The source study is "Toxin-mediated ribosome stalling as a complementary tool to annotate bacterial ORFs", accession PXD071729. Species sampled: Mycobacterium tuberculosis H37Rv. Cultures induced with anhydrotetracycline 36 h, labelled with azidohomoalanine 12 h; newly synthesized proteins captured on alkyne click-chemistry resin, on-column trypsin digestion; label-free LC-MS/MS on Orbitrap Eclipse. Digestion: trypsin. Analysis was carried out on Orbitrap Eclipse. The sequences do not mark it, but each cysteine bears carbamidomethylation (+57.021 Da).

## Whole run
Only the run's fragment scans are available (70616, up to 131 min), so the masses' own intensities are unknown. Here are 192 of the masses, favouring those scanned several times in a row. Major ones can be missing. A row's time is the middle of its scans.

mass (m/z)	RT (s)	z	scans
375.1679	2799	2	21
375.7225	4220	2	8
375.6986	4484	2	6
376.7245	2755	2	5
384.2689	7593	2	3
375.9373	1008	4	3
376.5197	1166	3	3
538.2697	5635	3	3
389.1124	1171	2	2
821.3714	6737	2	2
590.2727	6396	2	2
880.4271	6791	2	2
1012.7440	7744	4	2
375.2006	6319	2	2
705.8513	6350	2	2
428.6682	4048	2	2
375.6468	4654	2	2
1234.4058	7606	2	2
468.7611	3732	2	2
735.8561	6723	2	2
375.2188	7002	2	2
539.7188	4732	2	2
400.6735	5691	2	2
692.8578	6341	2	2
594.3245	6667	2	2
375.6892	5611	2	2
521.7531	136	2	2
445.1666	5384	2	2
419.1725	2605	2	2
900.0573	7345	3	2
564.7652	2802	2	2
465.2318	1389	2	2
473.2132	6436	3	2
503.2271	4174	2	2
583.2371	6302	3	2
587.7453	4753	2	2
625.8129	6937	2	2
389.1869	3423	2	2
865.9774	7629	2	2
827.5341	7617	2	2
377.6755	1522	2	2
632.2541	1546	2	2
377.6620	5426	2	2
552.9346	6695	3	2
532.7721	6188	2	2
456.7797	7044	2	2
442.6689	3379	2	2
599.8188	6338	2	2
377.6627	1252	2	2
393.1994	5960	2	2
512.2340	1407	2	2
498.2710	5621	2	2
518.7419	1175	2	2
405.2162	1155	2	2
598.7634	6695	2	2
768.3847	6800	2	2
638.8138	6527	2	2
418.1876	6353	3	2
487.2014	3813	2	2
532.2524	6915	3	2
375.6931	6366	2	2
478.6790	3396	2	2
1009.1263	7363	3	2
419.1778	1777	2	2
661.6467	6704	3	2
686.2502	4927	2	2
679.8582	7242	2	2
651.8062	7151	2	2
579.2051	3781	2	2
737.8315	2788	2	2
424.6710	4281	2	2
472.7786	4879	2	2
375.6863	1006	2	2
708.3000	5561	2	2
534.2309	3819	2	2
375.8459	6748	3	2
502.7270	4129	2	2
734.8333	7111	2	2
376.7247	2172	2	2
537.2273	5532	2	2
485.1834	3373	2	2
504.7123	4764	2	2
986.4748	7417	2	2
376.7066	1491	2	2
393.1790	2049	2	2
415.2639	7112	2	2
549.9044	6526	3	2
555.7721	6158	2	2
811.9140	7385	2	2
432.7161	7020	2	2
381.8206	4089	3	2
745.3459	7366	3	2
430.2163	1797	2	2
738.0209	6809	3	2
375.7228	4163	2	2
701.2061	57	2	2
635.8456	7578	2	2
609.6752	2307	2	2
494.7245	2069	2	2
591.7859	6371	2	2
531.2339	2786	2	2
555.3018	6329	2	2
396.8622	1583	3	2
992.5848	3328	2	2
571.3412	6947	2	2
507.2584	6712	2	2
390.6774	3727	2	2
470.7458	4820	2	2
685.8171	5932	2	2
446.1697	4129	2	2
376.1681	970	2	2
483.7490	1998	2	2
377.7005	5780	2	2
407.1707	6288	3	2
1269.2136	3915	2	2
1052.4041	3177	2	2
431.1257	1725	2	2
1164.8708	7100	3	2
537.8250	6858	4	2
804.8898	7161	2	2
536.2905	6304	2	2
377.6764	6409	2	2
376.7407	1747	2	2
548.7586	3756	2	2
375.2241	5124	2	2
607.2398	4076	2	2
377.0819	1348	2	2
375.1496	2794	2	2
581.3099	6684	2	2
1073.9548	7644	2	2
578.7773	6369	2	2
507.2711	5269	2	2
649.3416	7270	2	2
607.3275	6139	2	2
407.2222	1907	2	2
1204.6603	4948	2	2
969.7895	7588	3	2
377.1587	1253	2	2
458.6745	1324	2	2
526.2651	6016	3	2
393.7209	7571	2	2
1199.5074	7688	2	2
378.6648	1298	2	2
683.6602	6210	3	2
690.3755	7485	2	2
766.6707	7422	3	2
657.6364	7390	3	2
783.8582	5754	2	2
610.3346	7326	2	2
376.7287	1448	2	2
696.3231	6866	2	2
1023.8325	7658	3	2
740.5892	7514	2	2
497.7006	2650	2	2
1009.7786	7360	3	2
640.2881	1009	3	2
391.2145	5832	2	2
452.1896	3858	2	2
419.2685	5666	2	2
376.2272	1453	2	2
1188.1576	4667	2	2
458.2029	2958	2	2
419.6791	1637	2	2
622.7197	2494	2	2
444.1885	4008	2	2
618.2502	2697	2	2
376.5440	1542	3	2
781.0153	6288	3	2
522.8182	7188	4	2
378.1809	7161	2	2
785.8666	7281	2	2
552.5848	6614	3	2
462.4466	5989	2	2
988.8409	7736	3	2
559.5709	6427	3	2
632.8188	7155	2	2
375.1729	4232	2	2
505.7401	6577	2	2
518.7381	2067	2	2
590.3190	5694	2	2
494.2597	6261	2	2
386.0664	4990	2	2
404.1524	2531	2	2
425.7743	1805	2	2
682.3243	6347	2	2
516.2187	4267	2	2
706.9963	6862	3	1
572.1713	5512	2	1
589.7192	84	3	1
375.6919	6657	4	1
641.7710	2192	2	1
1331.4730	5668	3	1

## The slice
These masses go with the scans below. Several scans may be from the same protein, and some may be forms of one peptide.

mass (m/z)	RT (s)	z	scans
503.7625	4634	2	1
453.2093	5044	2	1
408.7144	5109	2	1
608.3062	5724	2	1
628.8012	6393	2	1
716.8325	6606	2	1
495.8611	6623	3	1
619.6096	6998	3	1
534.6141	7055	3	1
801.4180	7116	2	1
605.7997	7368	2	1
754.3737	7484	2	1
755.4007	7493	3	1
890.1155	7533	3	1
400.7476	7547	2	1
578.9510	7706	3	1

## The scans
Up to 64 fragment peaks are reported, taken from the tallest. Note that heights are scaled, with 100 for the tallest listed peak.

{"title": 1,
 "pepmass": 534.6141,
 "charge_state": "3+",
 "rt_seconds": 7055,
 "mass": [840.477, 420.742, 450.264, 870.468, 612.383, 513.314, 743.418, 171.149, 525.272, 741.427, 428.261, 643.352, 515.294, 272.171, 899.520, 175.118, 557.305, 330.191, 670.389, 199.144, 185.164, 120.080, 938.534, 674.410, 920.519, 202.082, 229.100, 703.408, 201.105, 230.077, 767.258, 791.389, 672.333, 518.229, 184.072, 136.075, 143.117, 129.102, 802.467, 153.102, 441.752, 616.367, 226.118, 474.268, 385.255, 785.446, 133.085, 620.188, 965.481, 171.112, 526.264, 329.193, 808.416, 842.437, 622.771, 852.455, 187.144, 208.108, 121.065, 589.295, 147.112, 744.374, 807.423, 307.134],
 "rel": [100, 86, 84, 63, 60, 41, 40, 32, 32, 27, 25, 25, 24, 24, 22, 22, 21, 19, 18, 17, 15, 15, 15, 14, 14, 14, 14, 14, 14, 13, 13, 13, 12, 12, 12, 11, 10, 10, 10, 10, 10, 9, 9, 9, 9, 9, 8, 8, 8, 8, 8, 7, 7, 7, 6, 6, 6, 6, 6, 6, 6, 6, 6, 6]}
Likeliest peptide: VLPASFDTQGAGSVPR (90%)
Source protein: Putative diacyglycerol O-acyltransferase Rv2484c (Rv2484c, P9WKB3)
Fragment assignments: Imm-F = 120.080 | y1 = 175.118 | a2 = 185.164 | y2 = 272.171 | b5-H2O = 450.264 | y5 = 515.294 | y7 = 643.352
Likely interfering peptide: VVEALEGPVR [z=2] - b2 = 199.144 | y4 = 428.261 | y5 = 557.305 | y6 = 670.389 | y7 = 741.427 | y8 = 870.468

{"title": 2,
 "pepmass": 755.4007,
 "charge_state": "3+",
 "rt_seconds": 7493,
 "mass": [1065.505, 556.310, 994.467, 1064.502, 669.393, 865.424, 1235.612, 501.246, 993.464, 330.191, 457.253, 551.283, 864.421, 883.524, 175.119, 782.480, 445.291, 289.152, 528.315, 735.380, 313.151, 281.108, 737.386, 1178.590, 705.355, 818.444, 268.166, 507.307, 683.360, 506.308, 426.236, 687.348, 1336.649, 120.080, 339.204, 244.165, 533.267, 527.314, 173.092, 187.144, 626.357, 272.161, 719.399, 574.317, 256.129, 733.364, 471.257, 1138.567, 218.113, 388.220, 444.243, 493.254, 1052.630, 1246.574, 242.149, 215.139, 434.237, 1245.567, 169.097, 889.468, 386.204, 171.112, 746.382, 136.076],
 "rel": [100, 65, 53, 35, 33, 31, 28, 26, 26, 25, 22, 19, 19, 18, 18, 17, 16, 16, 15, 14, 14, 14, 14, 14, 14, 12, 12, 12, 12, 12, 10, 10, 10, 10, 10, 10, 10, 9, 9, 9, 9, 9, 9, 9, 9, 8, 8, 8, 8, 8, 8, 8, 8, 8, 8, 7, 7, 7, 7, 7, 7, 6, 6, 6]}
Likeliest peptide: GIPGYLRATTGLAEENDAFLR (90%)
Source protein: Histidinol-phosphate aminotransferase (hisC, P9WML7)
Fragment assignments: Imm-F = 120.080 | Imm-Y = 136.076 | b2 = 171.112 | y1 = 175.119 | b3 = 268.166 | y4 = 506.308 | y6 = 735.380 | y7 = 864.421 | y8 = 993.464 | y9 = 1064.502

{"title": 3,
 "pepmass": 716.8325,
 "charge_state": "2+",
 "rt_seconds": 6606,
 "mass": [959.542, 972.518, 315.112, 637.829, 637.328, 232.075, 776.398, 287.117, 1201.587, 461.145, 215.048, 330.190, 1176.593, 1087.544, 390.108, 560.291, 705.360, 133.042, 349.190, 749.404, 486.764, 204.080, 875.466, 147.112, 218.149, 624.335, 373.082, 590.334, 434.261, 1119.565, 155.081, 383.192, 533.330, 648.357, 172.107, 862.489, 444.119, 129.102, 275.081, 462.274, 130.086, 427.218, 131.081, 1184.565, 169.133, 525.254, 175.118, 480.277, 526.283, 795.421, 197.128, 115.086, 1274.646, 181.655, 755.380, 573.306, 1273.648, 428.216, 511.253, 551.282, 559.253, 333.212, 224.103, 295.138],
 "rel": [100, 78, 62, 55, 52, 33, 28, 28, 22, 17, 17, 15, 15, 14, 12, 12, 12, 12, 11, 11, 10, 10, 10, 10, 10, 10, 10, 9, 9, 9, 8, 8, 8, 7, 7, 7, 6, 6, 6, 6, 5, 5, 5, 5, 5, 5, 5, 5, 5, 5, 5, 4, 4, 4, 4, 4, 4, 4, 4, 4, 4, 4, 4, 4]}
Likeliest peptide: ACNDPVADQLMAK (99%)
Source protein: Putative acyl-[acyl-carrier-protein] desaturase DesA1 (desA1, P9WNZ7)
Fragment assignments: y1-H2O = 129.102 | y1-NH3 = 130.086 | Imm-C(cam) = 133.042 | y1 = 147.112 | a2 = 204.080 | y2 = 218.149 | b2 = 232.075 | y3 = 349.190 | internal DPVA = 383.192 | internal CND = 390.108 | internal ADQL = 428.216 | b4-NH3 = 444.119 | b4 = 461.145 | y4 = 462.274 | y9²⁺ = 486.764 | internal PVADQ = 511.253 | y5-NH3 = 573.306 | y5 = 590.334 | internal PVADQL = 624.335 | y6 = 705.360 | y7 = 776.398 | y8 = 875.466 | y9 = 972.518 | y10 = 1087.544 | y11-NH3 = 1184.565 | y11 = 1201.587
Likely interfering peptide: SAPGCPLTDVTSVK [z=2] - y3 = 333.212 | y4 = 434.261 | y5 = 533.330 | y6 = 648.357 | y7 = 749.404 | y8 = 862.489 | y9 = 959.542 | y10 = 1119.565 | y11 = 1176.593 | y12 = 1273.648

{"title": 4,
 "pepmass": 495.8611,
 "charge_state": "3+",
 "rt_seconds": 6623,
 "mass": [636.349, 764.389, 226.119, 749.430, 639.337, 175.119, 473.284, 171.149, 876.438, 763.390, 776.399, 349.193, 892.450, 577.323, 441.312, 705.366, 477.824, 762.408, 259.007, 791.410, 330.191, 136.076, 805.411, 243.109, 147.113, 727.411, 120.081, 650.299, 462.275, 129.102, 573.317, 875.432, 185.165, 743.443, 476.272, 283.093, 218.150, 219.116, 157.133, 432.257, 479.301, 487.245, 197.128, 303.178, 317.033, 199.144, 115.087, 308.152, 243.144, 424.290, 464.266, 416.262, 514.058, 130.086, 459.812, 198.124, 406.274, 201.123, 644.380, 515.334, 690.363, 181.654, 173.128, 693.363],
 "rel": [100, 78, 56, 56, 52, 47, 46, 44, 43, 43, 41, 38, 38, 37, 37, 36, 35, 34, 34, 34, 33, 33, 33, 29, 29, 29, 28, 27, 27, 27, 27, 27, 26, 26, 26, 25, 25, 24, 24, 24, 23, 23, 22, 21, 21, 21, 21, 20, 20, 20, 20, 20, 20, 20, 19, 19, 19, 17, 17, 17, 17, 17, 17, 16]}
Likeliest peptide: ACNDPVADQLMAK with an iron(III) ion in place of three protons (+52.911 Da) (unlocalised) (40%); other (60%)
Source protein: Putative acyl-[acyl-carrier-protein] desaturase DesA1 (desA1, P9WNZ7), if the peptide is right
Fragment assignments: y1-H2O = 129.102 | y1-NH3 = 130.086 | y1 = 147.113 | y2-NH3 = 201.123 | y2 = 218.150 | y3 = 349.193 | y4 = 462.275 | b4 = 514.058 | y5-NH3 = 573.317 | y6 = 705.366 | y7 = 776.399

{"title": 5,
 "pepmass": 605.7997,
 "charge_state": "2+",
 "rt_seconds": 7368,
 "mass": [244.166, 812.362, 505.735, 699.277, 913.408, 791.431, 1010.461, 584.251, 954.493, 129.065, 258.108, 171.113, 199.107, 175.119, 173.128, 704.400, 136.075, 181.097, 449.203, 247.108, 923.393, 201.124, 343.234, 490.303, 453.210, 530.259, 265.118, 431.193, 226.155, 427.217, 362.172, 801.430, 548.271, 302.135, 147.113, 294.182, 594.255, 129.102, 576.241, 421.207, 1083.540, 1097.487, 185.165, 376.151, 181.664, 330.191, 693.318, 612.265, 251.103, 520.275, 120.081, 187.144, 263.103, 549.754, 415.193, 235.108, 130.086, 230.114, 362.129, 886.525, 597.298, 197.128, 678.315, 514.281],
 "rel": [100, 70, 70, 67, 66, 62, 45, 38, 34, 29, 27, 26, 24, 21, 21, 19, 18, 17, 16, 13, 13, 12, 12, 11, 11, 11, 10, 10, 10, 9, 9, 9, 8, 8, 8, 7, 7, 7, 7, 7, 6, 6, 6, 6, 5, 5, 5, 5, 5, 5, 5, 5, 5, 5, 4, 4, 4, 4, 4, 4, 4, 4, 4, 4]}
Likeliest peptide: LSPTIDMYDR (90%)
Source protein: Mycobacterial beta-ketoacyl-[acyl-carrier-protein] synthase III (fabH, P9WNG3)
Fragment assignments: Imm-Y = 136.075 | internal PT-CO = 171.113 | a2 = 173.128 | y1 = 175.119 | internal PT-H2O = 181.097 | internal PT = 199.107 | b2 = 201.124 | internal PTID = 427.217 | y3 = 453.210 | y8²⁺ = 505.735 | y4 = 584.251 | y5 = 699.277 | y6 = 812.362 | y7 = 913.408 | y8 = 1010.461 | y9 = 1097.487

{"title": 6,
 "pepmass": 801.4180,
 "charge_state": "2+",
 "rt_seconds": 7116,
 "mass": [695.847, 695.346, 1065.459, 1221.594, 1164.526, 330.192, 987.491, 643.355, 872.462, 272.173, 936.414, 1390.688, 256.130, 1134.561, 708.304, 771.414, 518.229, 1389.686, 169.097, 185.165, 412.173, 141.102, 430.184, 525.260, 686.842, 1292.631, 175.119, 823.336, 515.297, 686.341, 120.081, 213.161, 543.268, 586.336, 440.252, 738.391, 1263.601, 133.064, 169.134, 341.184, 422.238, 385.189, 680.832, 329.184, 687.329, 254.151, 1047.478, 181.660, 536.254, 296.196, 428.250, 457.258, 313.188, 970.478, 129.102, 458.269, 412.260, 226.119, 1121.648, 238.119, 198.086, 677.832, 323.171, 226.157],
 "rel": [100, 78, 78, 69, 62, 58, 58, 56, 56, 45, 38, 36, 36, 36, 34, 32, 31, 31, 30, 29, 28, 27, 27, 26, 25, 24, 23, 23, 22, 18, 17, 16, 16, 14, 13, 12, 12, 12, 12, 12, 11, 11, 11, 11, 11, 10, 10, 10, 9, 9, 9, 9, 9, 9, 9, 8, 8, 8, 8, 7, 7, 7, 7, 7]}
The same neutral mass as scan 1, in a different charge state. Recurring here: that scan's y1, y2, y5 and y7.
Likeliest peptide: VLPASFDTQGAGSVPR (99%)
Source protein: Putative diacyglycerol O-acyltransferase Rv2484c (Rv2484c, P9WKB3)
Fragment assignments: Imm-F = 120.081 | internal PA-CO = 141.102 | internal PA = 169.097 | y1 = 175.119 | a2 = 185.165 | b2 = 213.161 | internal PAS-H2O = 238.119 | internal PAS = 256.130 | y2 = 272.173 | y5 = 515.297 | internal PASFD = 518.229 | y6 = 586.336 | y7 = 643.355 | y14-H2O²⁺ = 686.341 | y14-H2O²⁺+i = 686.842 | y14²⁺ = 695.346 | y14²⁺+i = 695.847 | y8 = 771.414 | y9 = 872.462 | y10 = 987.491 | y11 = 1134.561 | y12 = 1221.594 | y13 = 1292.631 | y14 = 1389.686 | y14+i = 1390.688
Likely interfering peptide: VSGPVVELDGDEMTR [z=2] - b4 = 341.184 | b5 = 440.252 | y4 = 536.254 | y6 = 708.304 | y8 = 936.414 | y9 = 1065.459 | y10 = 1164.526 | y11 = 1263.601

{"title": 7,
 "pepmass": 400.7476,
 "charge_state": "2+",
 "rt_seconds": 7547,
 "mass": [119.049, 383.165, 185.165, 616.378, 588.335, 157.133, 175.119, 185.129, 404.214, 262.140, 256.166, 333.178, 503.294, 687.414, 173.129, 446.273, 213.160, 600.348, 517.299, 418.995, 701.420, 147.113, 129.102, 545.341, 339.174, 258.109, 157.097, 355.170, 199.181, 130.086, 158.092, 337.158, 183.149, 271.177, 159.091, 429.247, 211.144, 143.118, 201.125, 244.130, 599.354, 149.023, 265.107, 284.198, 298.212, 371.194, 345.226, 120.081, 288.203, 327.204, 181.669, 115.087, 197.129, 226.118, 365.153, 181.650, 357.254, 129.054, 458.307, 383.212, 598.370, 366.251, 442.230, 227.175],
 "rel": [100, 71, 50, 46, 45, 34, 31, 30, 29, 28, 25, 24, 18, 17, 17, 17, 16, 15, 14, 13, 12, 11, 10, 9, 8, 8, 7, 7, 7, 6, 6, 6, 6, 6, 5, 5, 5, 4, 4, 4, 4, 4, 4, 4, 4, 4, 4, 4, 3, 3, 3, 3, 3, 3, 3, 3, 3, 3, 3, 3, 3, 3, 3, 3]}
Likeliest peptide: VLALAADK (99%)
Source protein: Polyphosphate kinase (ppk, P9WHV9)
Fragment assignments: y1-H2O = 129.102 | y1-NH3 = 130.086 | y1 = 147.113 | a2 = 185.165 | b2 = 213.160 | y2-H2O = 244.130 | internal AAD = 258.109 | y2 = 262.140 | b3 = 284.198 | internal LAL = 298.212 | internal ALAA = 327.204 | y3 = 333.178 | internal LAAD = 371.194 | y4 = 404.214 | y5 = 517.299 | y6 = 588.335 | y7 = 701.420
Likely interfering peptide: LAAVTGLR [z=2] - y1 = 175.119 | b2 = 185.129 | b3 = 256.166 | y2 = 288.203 | y3 = 345.226 | y4 = 446.273 | y5 = 545.341 | y6 = 616.378 | y7 = 687.414

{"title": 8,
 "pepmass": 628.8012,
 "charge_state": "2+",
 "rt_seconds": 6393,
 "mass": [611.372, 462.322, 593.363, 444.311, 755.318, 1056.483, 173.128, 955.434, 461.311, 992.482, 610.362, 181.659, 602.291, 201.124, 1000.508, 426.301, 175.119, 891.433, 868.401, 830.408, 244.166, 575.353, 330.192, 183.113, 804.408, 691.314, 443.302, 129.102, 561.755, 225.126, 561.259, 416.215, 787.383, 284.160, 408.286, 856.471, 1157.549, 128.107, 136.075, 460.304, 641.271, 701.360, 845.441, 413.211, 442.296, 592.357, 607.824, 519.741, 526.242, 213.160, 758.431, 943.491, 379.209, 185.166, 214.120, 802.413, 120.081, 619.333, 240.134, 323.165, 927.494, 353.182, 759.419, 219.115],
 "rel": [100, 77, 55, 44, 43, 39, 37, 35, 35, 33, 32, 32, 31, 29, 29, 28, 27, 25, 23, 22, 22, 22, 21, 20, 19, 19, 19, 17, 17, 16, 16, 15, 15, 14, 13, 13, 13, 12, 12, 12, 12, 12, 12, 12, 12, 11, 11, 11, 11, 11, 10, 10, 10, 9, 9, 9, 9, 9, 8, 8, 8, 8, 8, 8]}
Likeliest peptide: VTTSLNDM[Oxidation]GFR (99%)
Source protein: Histidinol-phosphate aminotransferase (hisC, P9WML7)
Fragment assignments: Imm-F = 120.081 | a2 = 173.128 | y1 = 175.119 | b2-H2O = 183.113 | b2 = 201.124 | b3-H2O = 284.160 | y3 = 379.209 | internal TSLN = 416.215 | y9-H2O²⁺ = 519.741 | y4 = 526.242 | y5 = 641.271 | y6-CH4SO = 691.314 | y6 = 755.318 | y7 = 868.401 | y8-CH4SO = 891.433 | y8 = 955.434 | y9-CH4SO = 992.482 | y9 = 1056.483
Likely interfering peptide: SAVGIEVPNTDR [z=2] - y5 = 602.291 | y6 = 701.360 | y8 = 943.491 | y9 = 1000.508

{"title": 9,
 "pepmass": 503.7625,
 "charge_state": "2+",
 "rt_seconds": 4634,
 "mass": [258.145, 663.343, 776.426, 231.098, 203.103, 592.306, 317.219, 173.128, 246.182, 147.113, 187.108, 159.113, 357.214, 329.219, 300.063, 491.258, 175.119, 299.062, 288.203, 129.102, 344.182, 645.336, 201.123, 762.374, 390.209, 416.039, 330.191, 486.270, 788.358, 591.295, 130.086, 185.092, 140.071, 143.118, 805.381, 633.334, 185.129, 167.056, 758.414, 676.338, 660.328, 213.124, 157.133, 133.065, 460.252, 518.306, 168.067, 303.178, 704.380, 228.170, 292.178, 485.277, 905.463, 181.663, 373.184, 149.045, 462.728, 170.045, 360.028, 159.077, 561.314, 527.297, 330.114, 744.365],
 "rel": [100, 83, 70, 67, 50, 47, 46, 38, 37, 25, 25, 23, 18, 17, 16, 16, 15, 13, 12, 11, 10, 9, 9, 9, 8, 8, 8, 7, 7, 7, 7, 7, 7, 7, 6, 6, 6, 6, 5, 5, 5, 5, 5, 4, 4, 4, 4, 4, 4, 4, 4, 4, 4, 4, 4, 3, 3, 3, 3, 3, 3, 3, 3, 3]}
Likeliest peptide: TEIATTSGAR (99%)
Source protein: Mycobacterial beta-ketoacyl-[acyl-carrier-protein] synthase III (fabH, P9WNG3)
Fragment assignments: internal IA-CO = 157.133 | y1 = 175.119 | internal IA = 185.129 | a2 = 203.103 | b2 = 231.098 | y3 = 303.178 | b3 = 344.182 | y4-NH3 = 373.184 | y4 = 390.209 | y5 = 491.258 | y6 = 592.306 | y7-H2O = 645.336 | y7 = 663.343 | y8-H2O = 758.414 | y8 = 776.426 | y9 = 905.463

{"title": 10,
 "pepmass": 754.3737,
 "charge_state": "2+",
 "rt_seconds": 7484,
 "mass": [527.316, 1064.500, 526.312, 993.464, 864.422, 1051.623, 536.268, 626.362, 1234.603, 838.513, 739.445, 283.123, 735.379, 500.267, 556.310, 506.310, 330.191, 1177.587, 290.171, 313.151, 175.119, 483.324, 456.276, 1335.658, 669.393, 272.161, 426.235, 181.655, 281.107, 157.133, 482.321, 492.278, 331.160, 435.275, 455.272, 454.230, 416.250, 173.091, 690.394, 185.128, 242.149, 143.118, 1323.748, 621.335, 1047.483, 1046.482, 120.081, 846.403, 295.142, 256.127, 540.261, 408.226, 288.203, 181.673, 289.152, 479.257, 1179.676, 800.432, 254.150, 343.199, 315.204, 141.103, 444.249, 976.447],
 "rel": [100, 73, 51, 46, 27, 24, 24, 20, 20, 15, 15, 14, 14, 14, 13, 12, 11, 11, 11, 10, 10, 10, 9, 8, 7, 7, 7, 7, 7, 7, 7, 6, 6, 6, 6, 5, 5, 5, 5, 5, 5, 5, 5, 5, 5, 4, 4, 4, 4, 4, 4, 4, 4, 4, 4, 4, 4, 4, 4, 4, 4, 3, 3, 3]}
Relative to scan 2, the neutral mass is about 756.45 Da lighter. Recurring here: that scan's y1, y4, y6, y7, y8 and y9.
Likeliest peptide: ATTGLAEENDAFLR (99%)
Source protein: Histidinol-phosphate aminotransferase (hisC, P9WML7)
Fragment assignments: Imm-F = 120.081 | b2 = 173.091 | y1 = 175.119 | internal TGL-H2O = 254.150 | b3-H2O = 256.127 | internal TGL = 272.161 | y2 = 288.203 | b4-H2O = 313.151 | b4 = 331.160 | internal TGLA = 343.199 | a5 = 416.250 | b5-H2O = 426.235 | y3 = 435.275 | b5 = 444.249 | y4 = 506.310 | y5 = 621.335 | y6 = 735.379 | y7-H2O = 846.403 | y7 = 864.422 | y8-NH3 = 976.447 | y8 = 993.464 | y9-H2O = 1046.482 | y9-NH3 = 1047.483 | y9 = 1064.500 | y10 = 1177.587 | y11 = 1234.603 | y12 = 1335.658
Likely interfering peptide: ALGSQGGVVLGPTPVR [z=2] - b2 = 185.128 | b3 = 242.149 | y6 = 626.362 | y7 = 739.445 | y8 = 838.513 | y11 = 1051.623 | y14 = 1323.748

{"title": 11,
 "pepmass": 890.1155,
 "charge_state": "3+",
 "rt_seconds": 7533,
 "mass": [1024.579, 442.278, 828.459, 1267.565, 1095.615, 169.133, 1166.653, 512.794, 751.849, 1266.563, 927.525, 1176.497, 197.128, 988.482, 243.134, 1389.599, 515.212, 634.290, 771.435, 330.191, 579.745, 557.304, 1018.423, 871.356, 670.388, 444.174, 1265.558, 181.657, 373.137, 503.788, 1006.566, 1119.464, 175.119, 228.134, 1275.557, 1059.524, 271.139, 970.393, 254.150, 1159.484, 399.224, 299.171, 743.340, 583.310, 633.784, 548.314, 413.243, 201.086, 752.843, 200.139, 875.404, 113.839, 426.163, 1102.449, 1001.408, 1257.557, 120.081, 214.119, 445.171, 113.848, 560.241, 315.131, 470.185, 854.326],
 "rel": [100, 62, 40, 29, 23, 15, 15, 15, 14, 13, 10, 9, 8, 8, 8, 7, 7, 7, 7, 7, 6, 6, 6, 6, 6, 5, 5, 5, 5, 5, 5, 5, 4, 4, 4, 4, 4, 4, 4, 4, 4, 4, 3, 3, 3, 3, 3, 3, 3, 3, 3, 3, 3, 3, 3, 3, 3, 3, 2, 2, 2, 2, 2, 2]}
Likeliest peptide: AEGDAAGGNQFTGVNLAAPVGTIDPVAR (99%)
Source protein: Putative diacyglycerol O-acyltransferase Rv2484c (Rv2484c, P9WKB3)
Fragment assignments: Imm-F = 120.081 | internal PV-CO = 169.133 | y1 = 175.119 | internal PV = 197.128 | internal NL-CO = 200.139 | b2 = 201.086 | internal VN = 214.119 | internal NL = 228.134 | internal PVG = 254.150 | internal GVN = 271.139 | internal NLA = 299.171 | internal GDAA = 315.131 | b4 = 373.137 | b5-H2O = 426.163 | y4 = 442.278 | b5 = 444.174 | y10-H2O²⁺ = 503.788 | y10²⁺ = 512.794 | b6 = 515.212 | y11²⁺ = 548.314 | y5 = 557.304 | internal PVGTID = 583.310 | y6 = 670.388 | y7 = 771.435 | y8 = 828.459 | b10-NH3 = 854.326 | b10 = 871.356 | y9 = 927.525 | y10-H2O = 1006.566 | b11 = 1018.423 | y10 = 1024.579 | y11 = 1095.615 | b12-NH3 = 1102.449 | b12 = 1119.464 | y12 = 1166.653 | b13 = 1176.497 | b14-H2O = 1257.557 | b14 = 1275.557 | b15 = 1389.599

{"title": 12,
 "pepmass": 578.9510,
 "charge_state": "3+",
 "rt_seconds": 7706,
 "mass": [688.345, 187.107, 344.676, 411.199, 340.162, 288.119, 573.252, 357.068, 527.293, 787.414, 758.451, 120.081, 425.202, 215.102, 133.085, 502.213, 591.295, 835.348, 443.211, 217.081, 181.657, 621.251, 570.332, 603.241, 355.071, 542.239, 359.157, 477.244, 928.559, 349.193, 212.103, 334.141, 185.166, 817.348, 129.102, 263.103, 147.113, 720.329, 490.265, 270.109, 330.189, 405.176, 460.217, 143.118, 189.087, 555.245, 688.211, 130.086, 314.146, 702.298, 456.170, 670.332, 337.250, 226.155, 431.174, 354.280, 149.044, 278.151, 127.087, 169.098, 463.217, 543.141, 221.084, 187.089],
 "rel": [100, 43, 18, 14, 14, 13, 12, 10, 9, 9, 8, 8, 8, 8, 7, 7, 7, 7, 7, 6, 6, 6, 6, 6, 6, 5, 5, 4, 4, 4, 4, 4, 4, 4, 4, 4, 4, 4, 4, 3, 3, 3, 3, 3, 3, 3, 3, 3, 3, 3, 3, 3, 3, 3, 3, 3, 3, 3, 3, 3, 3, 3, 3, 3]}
Likeliest peptide: DVSEAAFDLVPNQAMK (99%)
Source protein: Putative acyl-[acyl-carrier-protein] desaturase DesA1 (desA1, P9WNZ7)
Fragment assignments: Imm-F = 120.081 | y1-H2O = 129.102 | y1-NH3 = 130.086 | y1 = 147.113 | a2 = 187.107 | internal SE-CO = 189.087 | internal PN = 212.103 | b2 = 215.102 | internal SE = 217.081 | internal FD = 263.103 | internal SEA-H2O = 270.109 | y2 = 278.151 | internal SEA = 288.119 | internal NQA = 314.146 | internal AFD = 334.141 | internal PNQ = 340.162 | y6²⁺ = 344.676 | y3 = 349.193 | internal SEAA = 359.157 | internal AAFD = 405.176 | internal PNQA = 411.199 | b4 = 431.174 | y4-NH3 = 460.217 | y4 = 477.244 | b5 = 502.213 | internal PNQAM = 542.239 | b6-H2O = 555.245 | b6 = 573.252 | y5 = 591.295 | y6 = 688.345 | b7-H2O = 702.298 | b7 = 720.329 | y7 = 787.414 | b8-H2O = 817.348 | b8 = 835.348

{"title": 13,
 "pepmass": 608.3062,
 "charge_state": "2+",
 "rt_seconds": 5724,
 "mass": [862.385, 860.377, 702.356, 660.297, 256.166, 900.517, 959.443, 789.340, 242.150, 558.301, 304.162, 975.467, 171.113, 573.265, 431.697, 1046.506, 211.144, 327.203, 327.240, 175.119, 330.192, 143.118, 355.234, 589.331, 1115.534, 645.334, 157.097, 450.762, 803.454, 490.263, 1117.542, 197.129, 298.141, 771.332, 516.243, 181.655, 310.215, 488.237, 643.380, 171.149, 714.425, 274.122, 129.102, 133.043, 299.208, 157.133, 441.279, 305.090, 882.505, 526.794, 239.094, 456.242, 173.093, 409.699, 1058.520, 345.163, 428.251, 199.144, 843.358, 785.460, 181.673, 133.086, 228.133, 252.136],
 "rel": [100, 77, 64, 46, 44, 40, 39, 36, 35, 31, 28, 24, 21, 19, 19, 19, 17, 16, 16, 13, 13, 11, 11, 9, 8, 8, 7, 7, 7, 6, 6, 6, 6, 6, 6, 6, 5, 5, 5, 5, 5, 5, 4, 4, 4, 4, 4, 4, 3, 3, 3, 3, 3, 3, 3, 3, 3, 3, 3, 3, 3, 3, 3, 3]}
Likeliest peptide: no confident match
Some peaks fit a peptide that may have been co-isolated: VGVVAESGPDER [z=2] - b2 = 157.097 | y1 = 175.119 | b3 = 256.166 | y2 = 304.162 | b4 = 355.234 | y4 = 516.243 | y5 = 573.265 | y6 = 660.297 | y7 = 789.340 | y8 = 860.377 | y9 = 959.443 | y11 = 1115.534

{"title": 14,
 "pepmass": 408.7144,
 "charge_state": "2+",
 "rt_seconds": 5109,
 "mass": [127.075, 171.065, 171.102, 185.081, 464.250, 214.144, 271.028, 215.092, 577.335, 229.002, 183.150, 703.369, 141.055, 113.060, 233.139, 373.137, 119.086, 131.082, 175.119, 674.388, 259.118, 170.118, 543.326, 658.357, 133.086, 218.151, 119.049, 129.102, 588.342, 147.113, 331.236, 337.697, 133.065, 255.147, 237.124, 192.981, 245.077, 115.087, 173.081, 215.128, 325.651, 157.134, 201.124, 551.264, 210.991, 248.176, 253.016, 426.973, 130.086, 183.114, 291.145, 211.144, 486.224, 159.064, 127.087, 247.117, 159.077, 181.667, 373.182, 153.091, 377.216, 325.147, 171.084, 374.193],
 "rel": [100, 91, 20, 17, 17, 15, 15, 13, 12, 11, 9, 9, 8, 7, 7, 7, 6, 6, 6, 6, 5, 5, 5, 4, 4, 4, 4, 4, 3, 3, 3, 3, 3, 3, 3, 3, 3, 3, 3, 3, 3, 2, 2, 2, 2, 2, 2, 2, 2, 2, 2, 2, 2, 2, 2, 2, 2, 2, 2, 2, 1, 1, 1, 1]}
Likeliest peptide: SADGLTPR (90%)
Source protein: Polyphosphate kinase (ppk, P9WHV9)
Fragment assignments: a2 = 131.082 | b2 = 159.077 | y1 = 175.119 | y2-NH3 = 255.147 | y5 = 543.326 | y6 = 658.357

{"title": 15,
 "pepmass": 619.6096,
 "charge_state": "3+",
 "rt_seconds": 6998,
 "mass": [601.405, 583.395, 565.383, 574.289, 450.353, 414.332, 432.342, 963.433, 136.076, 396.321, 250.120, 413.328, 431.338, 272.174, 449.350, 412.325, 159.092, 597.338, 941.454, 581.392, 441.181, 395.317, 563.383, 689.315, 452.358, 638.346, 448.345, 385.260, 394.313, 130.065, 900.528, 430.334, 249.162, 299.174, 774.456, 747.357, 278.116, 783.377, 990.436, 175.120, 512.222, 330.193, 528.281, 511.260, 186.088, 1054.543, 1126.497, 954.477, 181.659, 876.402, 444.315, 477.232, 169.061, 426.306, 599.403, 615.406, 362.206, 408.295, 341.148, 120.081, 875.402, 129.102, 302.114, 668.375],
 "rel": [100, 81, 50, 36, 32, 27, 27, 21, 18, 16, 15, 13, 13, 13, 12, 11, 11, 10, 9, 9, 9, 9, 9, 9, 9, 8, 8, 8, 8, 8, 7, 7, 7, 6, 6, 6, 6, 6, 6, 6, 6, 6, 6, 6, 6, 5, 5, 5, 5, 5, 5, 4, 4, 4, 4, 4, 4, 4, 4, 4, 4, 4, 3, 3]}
Likeliest peptide: NYYALGGQDWDPDQSK (99%)
Source protein: Putative acyl-[acyl-carrier-protein] desaturase DesA1 (desA1, P9WNZ7)
Fragment assignments: y1-H2O = 129.102 | Imm-Y = 136.076 | Imm-W = 159.092 | a2 = 250.120 | b2 = 278.116 | y3 = 362.206 | b3 = 441.181 | y4 = 477.232 | b4 = 512.222 | y5 = 574.289 | y6 = 689.315 | y7 = 875.402 | y8 = 990.436

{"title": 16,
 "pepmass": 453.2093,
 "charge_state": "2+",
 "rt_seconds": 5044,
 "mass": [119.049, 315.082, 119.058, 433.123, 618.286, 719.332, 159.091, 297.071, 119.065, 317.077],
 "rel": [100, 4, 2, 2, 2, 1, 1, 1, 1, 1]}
Likeliest peptide: WTAEENR (90%)
Source protein: Putative acyl-[acyl-carrier-protein] desaturase DesA1 (desA1, P9WNZ7)
Fragment assignments: Imm-W = 159.091 | y5 = 618.286 | y6 = 719.332

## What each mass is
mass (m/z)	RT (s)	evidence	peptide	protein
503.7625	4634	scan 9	TEIATTSGAR	fabH
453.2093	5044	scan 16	WTAEENR	desA1
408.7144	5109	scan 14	SADGLTPR	ppk
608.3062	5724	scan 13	unknown	-
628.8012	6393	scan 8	VTTSLNDM[Oxidation]GFR	hisC
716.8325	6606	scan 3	ACNDPVADQLMAK	desA1
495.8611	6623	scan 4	ACNDPVADQLMAK with an iron(III) ion in place of three protons (+52.911 Da); the site is not settled (only a guess)	desA1, if the peptide is right
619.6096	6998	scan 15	NYYALGGQDWDPDQSK	desA1
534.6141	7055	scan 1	VLPASFDTQGAGSVPR	Rv2484c
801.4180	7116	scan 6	VLPASFDTQGAGSVPR	Rv2484c
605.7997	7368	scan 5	LSPTIDMYDR	fabH
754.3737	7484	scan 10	ATTGLAEENDAFLR	hisC
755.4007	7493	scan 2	GIPGYLRATTGLAEENDAFLR	hisC
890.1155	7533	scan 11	AEGDAAGGNQFTGVNLAAPVGTIDPVAR	Rv2484c
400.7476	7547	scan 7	VLALAADK	ppk
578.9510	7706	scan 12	DVSEAAFDLVPNQAMK	desA1

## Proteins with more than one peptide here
- Scans 1, 6 and 11: 2 peptides of Putative diacyglycerol O-acyltransferase Rv2484c (Rv2484c, P9WKB3). These scans cover residues 314-341 and 471-486 of its 491 residues.
- Scans 2, 8 and 10: 3 peptides of Histidinol-phosphate aminotransferase (hisC, P9WML7). These scans cover residues 295-305 and 340-360 of its 380 residues.
- Scans 3, 12, 15 and 16: 4 peptides of Putative acyl-[acyl-carrier-protein] desaturase DesA1 (desA1, P9WNZ7). These scans cover residues 45-60, 103-109, 180-192 and 206-221 of its 338 residues. Scan 4 may belong here too.
- Scans 5 and 9: 2 peptides of Mycobacterial beta-ketoacyl-[acyl-carrier-protein] synthase III (fabH, P9WNG3). These scans cover residues 2-11 and 152-161 of its 335 residues.
- Scans 7 and 14: 2 peptides of Polyphosphate kinase (ppk, P9WHV9). These scans cover residues 67-74 and 115-122 of its 742 residues.